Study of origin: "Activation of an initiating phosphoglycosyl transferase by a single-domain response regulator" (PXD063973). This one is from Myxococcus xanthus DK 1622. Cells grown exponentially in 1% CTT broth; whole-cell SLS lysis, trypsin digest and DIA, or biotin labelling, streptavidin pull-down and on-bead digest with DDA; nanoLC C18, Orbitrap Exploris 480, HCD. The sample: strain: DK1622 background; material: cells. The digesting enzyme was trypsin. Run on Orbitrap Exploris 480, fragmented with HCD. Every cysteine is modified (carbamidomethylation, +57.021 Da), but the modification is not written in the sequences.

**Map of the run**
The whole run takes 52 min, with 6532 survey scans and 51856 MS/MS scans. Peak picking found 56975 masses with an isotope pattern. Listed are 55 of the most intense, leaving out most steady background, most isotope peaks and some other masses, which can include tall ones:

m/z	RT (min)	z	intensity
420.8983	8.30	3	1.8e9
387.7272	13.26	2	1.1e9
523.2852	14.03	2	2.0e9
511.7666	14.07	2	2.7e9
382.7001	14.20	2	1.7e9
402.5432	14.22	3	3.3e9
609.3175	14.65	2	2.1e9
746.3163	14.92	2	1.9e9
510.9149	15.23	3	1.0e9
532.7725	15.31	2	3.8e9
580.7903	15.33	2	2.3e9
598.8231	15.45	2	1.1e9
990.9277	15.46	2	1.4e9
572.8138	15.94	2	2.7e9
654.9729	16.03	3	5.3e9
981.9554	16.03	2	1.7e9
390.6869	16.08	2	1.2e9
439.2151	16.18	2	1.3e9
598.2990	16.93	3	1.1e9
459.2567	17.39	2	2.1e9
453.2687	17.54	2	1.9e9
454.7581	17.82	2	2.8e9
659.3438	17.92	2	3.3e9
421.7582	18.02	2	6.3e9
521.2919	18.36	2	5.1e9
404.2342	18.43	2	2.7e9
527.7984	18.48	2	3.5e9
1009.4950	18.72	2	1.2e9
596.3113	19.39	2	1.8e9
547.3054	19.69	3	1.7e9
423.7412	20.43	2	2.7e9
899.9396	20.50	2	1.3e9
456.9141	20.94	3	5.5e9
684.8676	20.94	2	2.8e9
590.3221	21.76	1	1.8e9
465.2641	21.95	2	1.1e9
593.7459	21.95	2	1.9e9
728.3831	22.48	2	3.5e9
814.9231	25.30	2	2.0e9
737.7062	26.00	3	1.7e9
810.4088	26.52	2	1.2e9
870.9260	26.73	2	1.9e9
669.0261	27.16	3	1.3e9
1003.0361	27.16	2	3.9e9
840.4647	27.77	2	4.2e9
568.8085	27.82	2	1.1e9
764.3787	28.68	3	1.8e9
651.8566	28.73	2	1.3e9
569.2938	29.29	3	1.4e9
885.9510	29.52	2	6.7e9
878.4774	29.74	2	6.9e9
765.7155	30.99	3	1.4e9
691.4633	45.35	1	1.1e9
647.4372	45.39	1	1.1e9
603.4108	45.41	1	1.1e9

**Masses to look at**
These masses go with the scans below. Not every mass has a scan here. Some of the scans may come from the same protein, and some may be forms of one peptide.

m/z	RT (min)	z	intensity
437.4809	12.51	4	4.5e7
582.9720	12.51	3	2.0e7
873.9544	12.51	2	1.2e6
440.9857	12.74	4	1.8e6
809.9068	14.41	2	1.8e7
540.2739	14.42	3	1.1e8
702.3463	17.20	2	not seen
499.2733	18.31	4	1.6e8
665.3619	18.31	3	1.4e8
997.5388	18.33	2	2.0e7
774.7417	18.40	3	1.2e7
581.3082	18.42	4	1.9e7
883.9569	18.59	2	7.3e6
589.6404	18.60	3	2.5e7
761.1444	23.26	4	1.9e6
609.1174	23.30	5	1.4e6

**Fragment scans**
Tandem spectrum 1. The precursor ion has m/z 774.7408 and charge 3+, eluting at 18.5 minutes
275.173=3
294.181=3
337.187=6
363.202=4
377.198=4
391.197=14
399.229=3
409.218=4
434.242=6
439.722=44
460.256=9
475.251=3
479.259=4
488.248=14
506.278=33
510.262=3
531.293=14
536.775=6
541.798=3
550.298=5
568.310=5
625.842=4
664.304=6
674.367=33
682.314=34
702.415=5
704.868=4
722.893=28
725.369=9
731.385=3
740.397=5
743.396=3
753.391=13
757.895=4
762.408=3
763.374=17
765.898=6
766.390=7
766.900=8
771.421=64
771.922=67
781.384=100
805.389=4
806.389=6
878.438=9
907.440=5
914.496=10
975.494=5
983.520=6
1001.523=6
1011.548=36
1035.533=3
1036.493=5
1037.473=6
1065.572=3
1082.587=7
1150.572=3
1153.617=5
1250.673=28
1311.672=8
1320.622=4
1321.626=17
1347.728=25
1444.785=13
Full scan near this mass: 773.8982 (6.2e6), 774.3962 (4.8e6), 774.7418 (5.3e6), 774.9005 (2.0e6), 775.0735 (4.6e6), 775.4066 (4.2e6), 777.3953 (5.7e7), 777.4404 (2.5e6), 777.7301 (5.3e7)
Sequences that fit:
1. HASLTGDVPPPPAAPPDVKAEQK | confident, 99%
Marked peaks:
- 275.173: y(2)
- 294.181: internal-VPP
- 337.187: internal-PPAA
- 363.202: internal-PPPA
- 391.197: b(8)++
- 409.218: b(4)
- 434.242: internal-PPPAA
- 439.722: b(9)++
- 460.256: internal-PPPPA
- 475.251: y(4)
- 488.248: b(10)++
- 506.278: y(9)++
- 510.262: b(5)
- 531.293: internal-PPPPAA
- 536.775: b(11)++
- 541.798: y(10)++
- 568.310: y(11)-H2O++
- 625.842: y(12)++
- 664.304: b(7)-H2O
- 674.367: y(13)++
- 682.314: b(7)
- 702.415: y(6)
- 704.868: b(15)++
- 722.893: y(14)++
- 753.391: b(16)++
- 762.408: y(15)-H2O++
- 763.374: b(8)-H2O
- 771.421: y(15)++
- 771.922: y(15)++ iso1
- 781.384: b(8)
- 878.438: b(9)
- 914.496: y(8)
- 975.494: b(10)
- 1011.548: y(9)
- 1082.587: y(10)
- 1153.617: y(11)
- 1250.673: y(12)
- 1311.672: b(14)
- 1347.728: y(13)
- 1444.785: y(14)

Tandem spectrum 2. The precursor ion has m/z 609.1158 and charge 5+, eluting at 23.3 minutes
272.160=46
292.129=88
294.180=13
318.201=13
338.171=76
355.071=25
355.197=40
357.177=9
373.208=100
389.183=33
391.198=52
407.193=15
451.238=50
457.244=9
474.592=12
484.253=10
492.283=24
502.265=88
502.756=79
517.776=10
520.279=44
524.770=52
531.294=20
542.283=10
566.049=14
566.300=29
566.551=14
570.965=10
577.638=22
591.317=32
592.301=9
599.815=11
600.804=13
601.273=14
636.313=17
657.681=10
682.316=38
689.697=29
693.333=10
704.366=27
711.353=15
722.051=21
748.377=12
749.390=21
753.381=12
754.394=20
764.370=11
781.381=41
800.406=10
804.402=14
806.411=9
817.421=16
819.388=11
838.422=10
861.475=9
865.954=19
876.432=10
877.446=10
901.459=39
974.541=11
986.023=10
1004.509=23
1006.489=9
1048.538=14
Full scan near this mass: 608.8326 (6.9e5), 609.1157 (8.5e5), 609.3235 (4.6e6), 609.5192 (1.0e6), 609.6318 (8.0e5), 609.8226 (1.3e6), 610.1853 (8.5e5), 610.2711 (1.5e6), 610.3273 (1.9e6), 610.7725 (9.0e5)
Relative to scan 1, the neutral mass is about 719.34 Da heavier. Shared peaks include scan 1's b(7), b(8), b(8)++ and b(16)++. Moved by the same mass, divided by the ion's charge: scan 1's y(9)++ to 865.954 (y(15)++ here), y(10)++ to 901.459 (y(16)++ here).
Sequences that fit:
1. HASLTGDVPPPPAAPPDVKAEQKDLESFK | fairly confident, 90%
Marked peaks:
- 272.160: internal-ASL
- 294.180: y(2)
- 373.208: internal-ASLT
- 391.198: b(8)++
- 474.592: y(12)+++
- 531.294: internal-PPPPAA
- 577.638: y(15)+++
- 682.316: b(7)
- 689.697: y(19)+++
- 722.051: y(20)+++
- 753.381: b(16)++
- 754.394: y(21)+++
- 781.381: b(8)
- 817.421: y(14)++
- 865.954: y(15)++
- 901.459: y(16)++

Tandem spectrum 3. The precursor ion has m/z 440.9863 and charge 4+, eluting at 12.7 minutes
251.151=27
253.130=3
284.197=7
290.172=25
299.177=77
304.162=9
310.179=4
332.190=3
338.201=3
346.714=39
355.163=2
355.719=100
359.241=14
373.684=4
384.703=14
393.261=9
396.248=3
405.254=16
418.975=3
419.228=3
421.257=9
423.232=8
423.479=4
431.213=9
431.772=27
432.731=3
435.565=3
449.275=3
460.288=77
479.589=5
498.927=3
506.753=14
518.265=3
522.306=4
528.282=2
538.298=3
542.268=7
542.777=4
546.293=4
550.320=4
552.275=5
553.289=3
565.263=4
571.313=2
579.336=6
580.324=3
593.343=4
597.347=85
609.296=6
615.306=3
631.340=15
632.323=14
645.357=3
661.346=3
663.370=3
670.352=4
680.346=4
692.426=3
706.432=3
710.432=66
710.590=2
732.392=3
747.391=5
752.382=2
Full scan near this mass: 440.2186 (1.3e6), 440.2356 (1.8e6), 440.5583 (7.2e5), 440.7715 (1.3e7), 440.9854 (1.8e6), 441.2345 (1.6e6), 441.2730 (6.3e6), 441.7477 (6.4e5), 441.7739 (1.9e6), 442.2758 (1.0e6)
Sequences that fit:
1. APVGPGGAK[Methyl]DAFETSSKK | doubtful, 35%
2. none of these | leaning, 65%
Marked peaks:
- 432.731: b(10)++
- 449.275: y(4)
- 479.589: y(14)+++
- 506.753: y(9)++
- 518.265: b(7)-H2O
- 550.320: y(5)
- 661.346: y(6)-H2O
- 670.352: y(13)++
- 747.391: y(15)++

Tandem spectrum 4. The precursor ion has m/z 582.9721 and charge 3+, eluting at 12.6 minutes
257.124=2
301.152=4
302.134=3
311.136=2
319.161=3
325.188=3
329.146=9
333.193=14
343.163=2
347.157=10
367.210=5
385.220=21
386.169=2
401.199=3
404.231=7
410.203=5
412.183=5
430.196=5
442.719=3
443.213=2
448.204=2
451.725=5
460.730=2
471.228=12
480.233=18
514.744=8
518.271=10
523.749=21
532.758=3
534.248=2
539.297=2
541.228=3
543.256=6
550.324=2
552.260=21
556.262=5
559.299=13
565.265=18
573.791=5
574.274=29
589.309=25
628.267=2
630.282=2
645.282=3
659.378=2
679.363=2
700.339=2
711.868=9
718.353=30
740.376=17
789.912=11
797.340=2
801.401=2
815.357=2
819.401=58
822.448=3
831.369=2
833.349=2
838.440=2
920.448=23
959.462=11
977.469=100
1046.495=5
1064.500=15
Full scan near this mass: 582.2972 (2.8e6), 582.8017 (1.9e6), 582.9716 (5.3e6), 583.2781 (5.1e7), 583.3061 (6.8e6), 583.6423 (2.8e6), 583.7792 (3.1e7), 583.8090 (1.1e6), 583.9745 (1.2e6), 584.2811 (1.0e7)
Sequences that fit:
1. APVGPGGAKDAFETSSKK | fairly confident, 90%
Marked peaks:
- 325.188: b(4)
- 404.231: b(5)-H2O
- 518.271: b(7)-H2O
- 550.324: y(5)
- 559.299: y(17)+++
- 589.309: b(8)-H2O
- 679.363: y(6)
- 711.868: y(14)++
- 740.376: y(15)++
- 789.912: y(16)++
- 838.440: y(17)++

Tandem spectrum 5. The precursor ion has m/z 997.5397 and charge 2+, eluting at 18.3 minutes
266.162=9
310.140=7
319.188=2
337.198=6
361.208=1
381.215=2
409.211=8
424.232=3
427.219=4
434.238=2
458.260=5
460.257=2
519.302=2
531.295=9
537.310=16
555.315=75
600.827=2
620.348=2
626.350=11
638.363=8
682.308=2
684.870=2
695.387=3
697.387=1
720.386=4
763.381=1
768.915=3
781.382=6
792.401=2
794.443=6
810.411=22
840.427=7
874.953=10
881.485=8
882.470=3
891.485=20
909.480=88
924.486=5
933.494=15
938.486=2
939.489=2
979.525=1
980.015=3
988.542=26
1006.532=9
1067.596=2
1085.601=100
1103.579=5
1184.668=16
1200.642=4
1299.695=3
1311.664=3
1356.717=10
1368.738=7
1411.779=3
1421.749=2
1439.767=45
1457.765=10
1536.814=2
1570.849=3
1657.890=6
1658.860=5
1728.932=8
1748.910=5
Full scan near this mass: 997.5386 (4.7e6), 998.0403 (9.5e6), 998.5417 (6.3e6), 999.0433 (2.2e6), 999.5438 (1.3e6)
Sequences that fit:
1. KHASLTGDVPPPPAAPPDVK | confident, 99%
Marked peaks:
- 266.162: b(2)
- 310.140: internal-PPD
- 319.188: b(3)-H2O
- 337.198: b(3)
- 361.208: y(3)
- 409.211: internal-DVPP
- 424.232: b(4)
- 434.238: internal-PPPAA
- 458.260: y(4)
- 460.257: internal-PPPPA
- 519.302: b(5)-H2O
- 531.295: internal-PPPPAA
- 537.310: b(5)
- 555.315: y(5)
- 600.827: b(12)++
- 620.348: b(6)-H2O
- 626.350: y(6)
- 638.363: b(6)
- 684.870: b(14)++
- 695.387: b(7)
- 697.387: y(7)
- 720.386: b(15)++
- 768.915: b(16)++
- 792.401: b(8)-H2O
- 794.443: y(8)
- 810.411: b(8)
- 874.953: b(18)++
- 881.485: a(9)
- 891.485: y(9)
- 909.480: b(9)
- 924.486: b(19)++
- 933.494: y(19)++
- 988.542: y(10)
- 1006.532: b(10)
- 1067.596: y(11)-H2O
- 1085.601: y(11)
- 1103.579: b(11)
- 1184.668: y(12)
- 1200.642: b(12)
- 1299.695: y(13)
- 1356.717: y(14)
- 1368.738: b(14)
- 1411.779: a(15)
- 1421.749: b(15)-H2O
- 1439.767: b(15)
- 1457.765: y(15)
- 1536.814: b(16)
- 1570.849: y(16)
- 1657.890: y(17)
- 1728.932: y(18)
- 1748.910: b(18)

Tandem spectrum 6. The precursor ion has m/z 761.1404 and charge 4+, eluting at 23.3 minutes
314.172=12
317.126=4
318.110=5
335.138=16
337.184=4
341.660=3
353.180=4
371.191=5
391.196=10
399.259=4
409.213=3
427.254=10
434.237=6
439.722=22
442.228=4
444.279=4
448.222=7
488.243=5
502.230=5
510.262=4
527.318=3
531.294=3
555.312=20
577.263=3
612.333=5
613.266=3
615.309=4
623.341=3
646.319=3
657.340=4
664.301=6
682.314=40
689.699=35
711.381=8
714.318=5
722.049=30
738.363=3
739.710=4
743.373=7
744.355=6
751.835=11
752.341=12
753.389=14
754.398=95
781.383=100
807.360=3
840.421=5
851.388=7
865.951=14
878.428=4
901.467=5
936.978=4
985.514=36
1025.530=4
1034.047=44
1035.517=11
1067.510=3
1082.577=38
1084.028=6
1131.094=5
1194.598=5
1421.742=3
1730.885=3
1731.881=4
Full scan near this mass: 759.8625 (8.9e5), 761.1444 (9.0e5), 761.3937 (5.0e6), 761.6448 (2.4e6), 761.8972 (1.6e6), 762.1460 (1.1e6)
Same neutral mass as scan 2, in a different charge state and at about the same time. Recurring here: that scan's b(8), b(8)++, b(16)++, y(15)++, y(16)++, y(19)+++, y(20)+++ and y(21)+++.
Sequences that fit:
1. HASLTGDVPPPPAAPPDVKAEQKDLESFK | fairly confident, 90%
Marked peaks:
- 337.184: internal-PPAA
- 341.660: b(7)++
- 391.196: b(8)++
- 409.213: b(4)
- 434.237: internal-PPPAA
- 439.722: b(9)++
- 488.243: b(10)++
- 510.262: b(5)
- 531.294: internal-PPPPAA
- 623.341: y(5)
- 657.340: y(18)+++
- 664.301: b(7)-H2O
- 682.314: b(7)
- 689.699: y(19)+++
- 711.381: y(12)++
- 722.049: y(20)+++
- 738.363: y(6)
- 753.389: b(16)++
- 754.398: y(21)+++
- 781.383: b(8)
- 865.951: y(15)++
- 878.428: b(9)
- 901.467: y(16)++
- 936.978: y(17)++
- 985.514: y(18)++
- 1025.530: y(19)-NH3++
- 1034.047: y(19)++
- 1082.577: y(20)++
- 1131.094: y(21)++
- 1194.598: y(10)
- 1421.742: y(12)
- 1730.885: y(15)
- 1731.881: y(15) iso1

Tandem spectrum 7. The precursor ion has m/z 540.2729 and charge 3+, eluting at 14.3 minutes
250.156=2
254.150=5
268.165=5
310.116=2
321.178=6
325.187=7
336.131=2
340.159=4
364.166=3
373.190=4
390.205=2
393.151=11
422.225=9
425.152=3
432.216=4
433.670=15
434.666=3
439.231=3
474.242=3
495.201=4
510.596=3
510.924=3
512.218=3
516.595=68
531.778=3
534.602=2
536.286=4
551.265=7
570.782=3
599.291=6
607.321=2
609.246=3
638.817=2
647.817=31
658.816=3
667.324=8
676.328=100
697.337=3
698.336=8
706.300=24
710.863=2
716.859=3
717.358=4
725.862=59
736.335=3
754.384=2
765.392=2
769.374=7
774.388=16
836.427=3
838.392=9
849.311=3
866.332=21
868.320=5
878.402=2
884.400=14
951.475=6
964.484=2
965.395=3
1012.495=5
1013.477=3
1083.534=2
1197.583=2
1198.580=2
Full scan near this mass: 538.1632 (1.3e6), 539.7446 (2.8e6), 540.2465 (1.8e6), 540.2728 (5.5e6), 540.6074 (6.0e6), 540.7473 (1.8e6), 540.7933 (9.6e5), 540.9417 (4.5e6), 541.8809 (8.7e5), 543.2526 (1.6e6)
Against scan 4, this peptide measures about 128.10 Da lighter. Shared peaks include that scan's b(4). Moved by the same mass, divided by the ion's charge: scan 4's y(5) to 422.225 (y(4) here), y(6) to 551.265 (y(5) here), y(14)++ to 647.817 (y(13)++ here), y(15)++ to 676.328 (y(14)++ here), y(16)++ to 725.862 (y(15)++ here).
Sequences that fit:
1. APVGPGGAKDAFETSSK | confident, 99%
Marked peaks:
- 250.156: b(3)-H2O
- 254.150: internal-PVG
- 268.165: b(3)
- 321.178: y(3)
- 325.187: b(4)
- 422.225: y(4)
- 516.595: y(16)+++
- 534.602: p-NH3+++
- 536.286: b(7)
- 551.265: y(5)
- 570.782: y(11)++
- 599.291: b(13)++
- 607.321: b(8)
- 638.817: y(13)-H2O++
- 647.817: y(13)++
- 667.324: y(14)-H2O++
- 676.328: y(14)++
- 698.336: y(6)
- 716.859: y(15)-H2O++
- 717.358: y(15)-NH3++
- 725.862: y(15)++
- 765.392: y(16)-H2O++
- 769.374: y(7)
- 774.388: y(16)++
- 884.400: y(8)
- 1012.495: y(9)
- 1083.534: y(10)
- 1197.583: b(13)
- 1198.580: b(13) iso1
Probably mixed in: LVCPNMGCK [z=2] - y(3) 364.166, b(3) 373.190, y(4) 495.201, y(5) 609.246, y(6) 706.300, y(7) 866.332, y(8) 965.395

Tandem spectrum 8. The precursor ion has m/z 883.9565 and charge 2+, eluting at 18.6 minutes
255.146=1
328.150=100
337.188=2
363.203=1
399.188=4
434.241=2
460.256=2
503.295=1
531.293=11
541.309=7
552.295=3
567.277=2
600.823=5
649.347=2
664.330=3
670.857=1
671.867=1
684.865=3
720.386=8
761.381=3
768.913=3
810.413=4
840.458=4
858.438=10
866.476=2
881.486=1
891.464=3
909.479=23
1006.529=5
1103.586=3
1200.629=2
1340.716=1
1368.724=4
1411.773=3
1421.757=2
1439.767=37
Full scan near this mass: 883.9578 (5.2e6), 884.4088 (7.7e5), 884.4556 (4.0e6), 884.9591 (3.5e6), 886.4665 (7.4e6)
Against scan 5, the neutral mass is about 227.17 Da lighter. Shared peaks include scan 5's b(11), b(12), b(12)++, b(14), b(14)++, b(15), b(15)++ and b(16)++. Moved by the same mass: that scan's y(5) to 328.150 (y(3) here), y(6) to 399.188 (y(4) here), y(8) to 567.277 (y(6) here), y(9) to 664.330 (y(7) here), y(10) to 761.381 (y(8) here).
Sequences that fit:
1. KHASLTGDVPPPPAAPPD | confident, 99%
Marked peaks:
- 328.150: y(3)
- 337.188: internal-PPAA
- 363.203: internal-PPPA
- 399.188: y(4)
- 434.241: internal-PPPAA
- 460.256: internal-PPPPA
- 531.293: internal-PPPPAA
- 552.295: b(11)++
- 567.277: y(6)
- 600.823: b(12)++
- 649.347: b(13)++
- 664.330: y(7)
- 684.865: b(14)++
- 720.386: b(15)++
- 761.381: y(8)
- 768.913: b(16)++
- 810.413: b(8)
- 858.438: y(9)
- 881.486: a(9)
- 891.464: b(9)-H2O
- 909.479: b(9)
- 1006.529: b(10)
- 1103.586: b(11)
- 1200.629: b(12)
- 1368.724: b(14)
- 1411.773: a(15)
- 1421.757: b(15)-H2O
- 1439.767: b(15)

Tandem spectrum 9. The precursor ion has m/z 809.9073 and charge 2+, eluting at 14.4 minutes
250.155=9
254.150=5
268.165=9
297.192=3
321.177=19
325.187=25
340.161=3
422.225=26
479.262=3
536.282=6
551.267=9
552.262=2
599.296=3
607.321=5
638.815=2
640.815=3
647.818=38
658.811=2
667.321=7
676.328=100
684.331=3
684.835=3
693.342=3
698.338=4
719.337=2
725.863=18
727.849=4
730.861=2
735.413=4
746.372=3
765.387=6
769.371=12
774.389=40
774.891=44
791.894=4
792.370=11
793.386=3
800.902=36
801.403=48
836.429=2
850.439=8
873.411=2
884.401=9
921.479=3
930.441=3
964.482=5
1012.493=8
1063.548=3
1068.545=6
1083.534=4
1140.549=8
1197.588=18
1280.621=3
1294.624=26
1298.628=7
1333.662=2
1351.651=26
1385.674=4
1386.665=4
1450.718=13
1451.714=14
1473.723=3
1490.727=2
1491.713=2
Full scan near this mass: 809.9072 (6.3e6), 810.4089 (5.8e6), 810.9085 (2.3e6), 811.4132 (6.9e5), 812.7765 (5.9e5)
The same neutral mass as scan 7, in a different charge state and at about the same time. Shared peaks include scan 7's y(7), y(8), y(9), y(10), y(13)++, y(14)++, y(15)++ and y(16)++.
Sequences that fit:
1. APVGPGGAKDAFETSSK | confident, 99%
Marked peaks:
- 250.155: b(3)-H2O
- 254.150: internal-PVG
- 268.165: b(3)
- 297.192: a(4)
- 321.177: y(3)
- 325.187: b(4)
- 422.225: y(4)
- 479.262: b(6)
- 536.282: b(7)
- 551.267: y(5)
- 599.296: b(13)++
- 607.321: b(8)
- 638.815: y(13)-H2O++
- 640.815: b(14)-H2O++
- 647.818: y(13)++
- 667.321: y(14)-H2O++
- 676.328: y(14)++
- 684.331: b(15)-H2O++
- 684.835: b(15)-H2O++ iso1
- 693.342: b(15)++
- 698.338: y(6)
- 725.863: y(15)++
- 727.849: b(16)-H2O++
- 735.413: b(9)
- 765.387: y(16)-H2O++
- 769.371: y(7)
- 774.389: y(16)++
- 774.891: y(16)++ iso1
- 800.902: p-H2O++
- 801.403: p-NH3++
- 850.439: b(10)
- 884.401: y(8)
- 921.479: b(11)
- 1012.493: y(9)
- 1068.545: b(12)
- 1083.534: y(10)
- 1140.549: y(11)
- 1197.588: b(13)
- 1280.621: b(14)-H2O
- 1294.624: y(13)
- 1298.628: b(14)
- 1351.651: y(14)
- 1385.674: b(15)
- 1450.718: y(15)
- 1451.714: y(15) iso1

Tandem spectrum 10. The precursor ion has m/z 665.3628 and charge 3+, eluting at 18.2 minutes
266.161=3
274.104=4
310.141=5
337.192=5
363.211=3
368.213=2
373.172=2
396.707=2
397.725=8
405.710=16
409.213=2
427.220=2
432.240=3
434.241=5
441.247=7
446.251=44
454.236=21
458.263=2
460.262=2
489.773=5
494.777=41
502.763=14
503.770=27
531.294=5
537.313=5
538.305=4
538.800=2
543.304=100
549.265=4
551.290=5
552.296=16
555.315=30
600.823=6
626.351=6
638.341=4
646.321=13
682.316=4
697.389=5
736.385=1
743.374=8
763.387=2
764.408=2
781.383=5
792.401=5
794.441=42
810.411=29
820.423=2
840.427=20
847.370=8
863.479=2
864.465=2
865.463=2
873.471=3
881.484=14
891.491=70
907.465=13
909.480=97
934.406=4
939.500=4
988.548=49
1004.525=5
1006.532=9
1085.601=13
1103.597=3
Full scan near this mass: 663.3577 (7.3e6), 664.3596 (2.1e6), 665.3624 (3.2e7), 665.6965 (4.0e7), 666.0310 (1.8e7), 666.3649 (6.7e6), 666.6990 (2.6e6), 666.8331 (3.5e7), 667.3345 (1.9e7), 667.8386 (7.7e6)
Same neutral mass as scan 5, at another charge and at about the same time. Recurring here: that scan's y(4), y(5), y(6), y(7), y(8), y(9), y(10) and y(11).
Sequences that fit:
1. KHASLTGDVPPPPAAPPDVK | confident, 99%
Marked peaks:
- 266.161: b(2)
- 274.104: internal-TGD
- 310.141: internal-PPD
- 373.172: internal-TGDV
- 396.707: b(8)-H2O++
- 397.725: y(8)++
- 405.710: b(8)++
- 434.241: internal-PPPAA
- 446.251: y(9)++
- 458.263: y(4)
- 494.777: y(10)++
- 503.770: b(10)++
- 531.294: internal-PPPPAA
- 537.313: b(5)
- 543.304: y(11)++
- 549.265: internal-PAAPPD
- 552.296: b(11)++
- 555.315: y(5)
- 600.823: b(12)++
- 626.351: y(6)
- 697.389: y(7)
- 792.401: b(8)-H2O
- 794.441: y(8)
- 810.411: b(8)
- 881.484: a(9)
- 891.491: y(9)
- 909.480: b(9)
- 988.548: y(10)
- 1006.532: b(10)
- 1085.601: y(11)

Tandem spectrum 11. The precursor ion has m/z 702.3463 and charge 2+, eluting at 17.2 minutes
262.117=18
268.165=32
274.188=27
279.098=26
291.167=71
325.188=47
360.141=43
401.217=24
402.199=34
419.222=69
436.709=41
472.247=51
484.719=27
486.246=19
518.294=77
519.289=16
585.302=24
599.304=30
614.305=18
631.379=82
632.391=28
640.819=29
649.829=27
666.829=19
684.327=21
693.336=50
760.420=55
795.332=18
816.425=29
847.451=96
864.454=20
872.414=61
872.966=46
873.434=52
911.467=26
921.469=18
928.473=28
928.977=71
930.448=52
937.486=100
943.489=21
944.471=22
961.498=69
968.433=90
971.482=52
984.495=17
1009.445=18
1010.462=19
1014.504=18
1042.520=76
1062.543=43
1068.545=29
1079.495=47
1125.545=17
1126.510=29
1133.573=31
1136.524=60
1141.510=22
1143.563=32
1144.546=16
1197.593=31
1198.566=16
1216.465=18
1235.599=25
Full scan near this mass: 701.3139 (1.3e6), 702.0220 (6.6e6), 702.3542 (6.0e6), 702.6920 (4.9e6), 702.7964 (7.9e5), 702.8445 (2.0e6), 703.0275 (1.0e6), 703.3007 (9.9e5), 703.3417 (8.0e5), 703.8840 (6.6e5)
Relative to scan 7, this peptide measures about 215.12 Da lighter. Recurring here: scan 7's b(3), b(4), b(13) and b(13)++. Shifted by that mass, divided by the ion's charge: scan 7's y(16)++ to 666.829 (y(14)++ here).
Sequences that fit:
1. APVGPGGAKDAFETS | confident, 99%
Marked peaks:
- 268.165: b(3)
- 325.188: b(4)
- 599.304: b(13)++
- 640.819: b(14)-H2O++
- 649.829: b(14)++
- 666.829: y(14)++
- 693.336: p-H2O++
- 921.469: b(11)
- 1068.545: b(12)
- 1079.495: y(11)
- 1136.524: y(12)
- 1197.593: b(13)
- 1235.599: y(13)

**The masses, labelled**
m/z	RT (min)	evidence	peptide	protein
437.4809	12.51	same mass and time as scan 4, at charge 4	APVGPGGAKDAFETSSKK	Uncharacterized protein (Q1D9J9)
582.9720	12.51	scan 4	APVGPGGAKDAFETSSKK	Uncharacterized protein (Q1D9J9)
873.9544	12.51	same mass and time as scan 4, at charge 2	APVGPGGAKDAFETSSKK	Uncharacterized protein (Q1D9J9)
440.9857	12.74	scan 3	APVGPGGAK[Methyl]DAFETSSKK (only a guess)	Uncharacterized protein (Q1D9J9), if the peptide is right
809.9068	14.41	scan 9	APVGPGGAKDAFETSSK	Uncharacterized protein (Q1D9J9)
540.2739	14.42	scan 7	APVGPGGAKDAFETSSK	Uncharacterized protein (Q1D9J9)
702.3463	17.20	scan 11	APVGPGGAKDAFETS	Uncharacterized protein (Q1D9J9)
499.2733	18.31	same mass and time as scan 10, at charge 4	KHASLTGDVPPPPAAPPDVK	Uncharacterized protein (Q1D9J9)
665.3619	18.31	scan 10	KHASLTGDVPPPPAAPPDVK	Uncharacterized protein (Q1D9J9)
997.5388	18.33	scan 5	KHASLTGDVPPPPAAPPDVK	Uncharacterized protein (Q1D9J9)
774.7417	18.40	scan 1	HASLTGDVPPPPAAPPDVKAEQK	Uncharacterized protein (Q1D9J9)
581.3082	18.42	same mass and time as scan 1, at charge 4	HASLTGDVPPPPAAPPDVKAEQK	Uncharacterized protein (Q1D9J9)
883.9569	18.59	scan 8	KHASLTGDVPPPPAAPPD	Uncharacterized protein (Q1D9J9)
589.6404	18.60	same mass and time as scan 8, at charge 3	KHASLTGDVPPPPAAPPD	Uncharacterized protein (Q1D9J9)
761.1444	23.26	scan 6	HASLTGDVPPPPAAPPDVKAEQKDLESFK	Uncharacterized protein (Q1D9J9)
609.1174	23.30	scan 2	HASLTGDVPPPPAAPPDVKAEQKDLESFK	Uncharacterized protein (Q1D9J9)

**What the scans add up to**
- Scans 1, 2, 4, 5, 6, 7, 8, 9, 10 and 11: 7 peptides of Uncharacterized protein (MXAN_2454, Q1D9J9). These scans cover residues 134-180 of its 193 residues. Scan 3 may belong here too.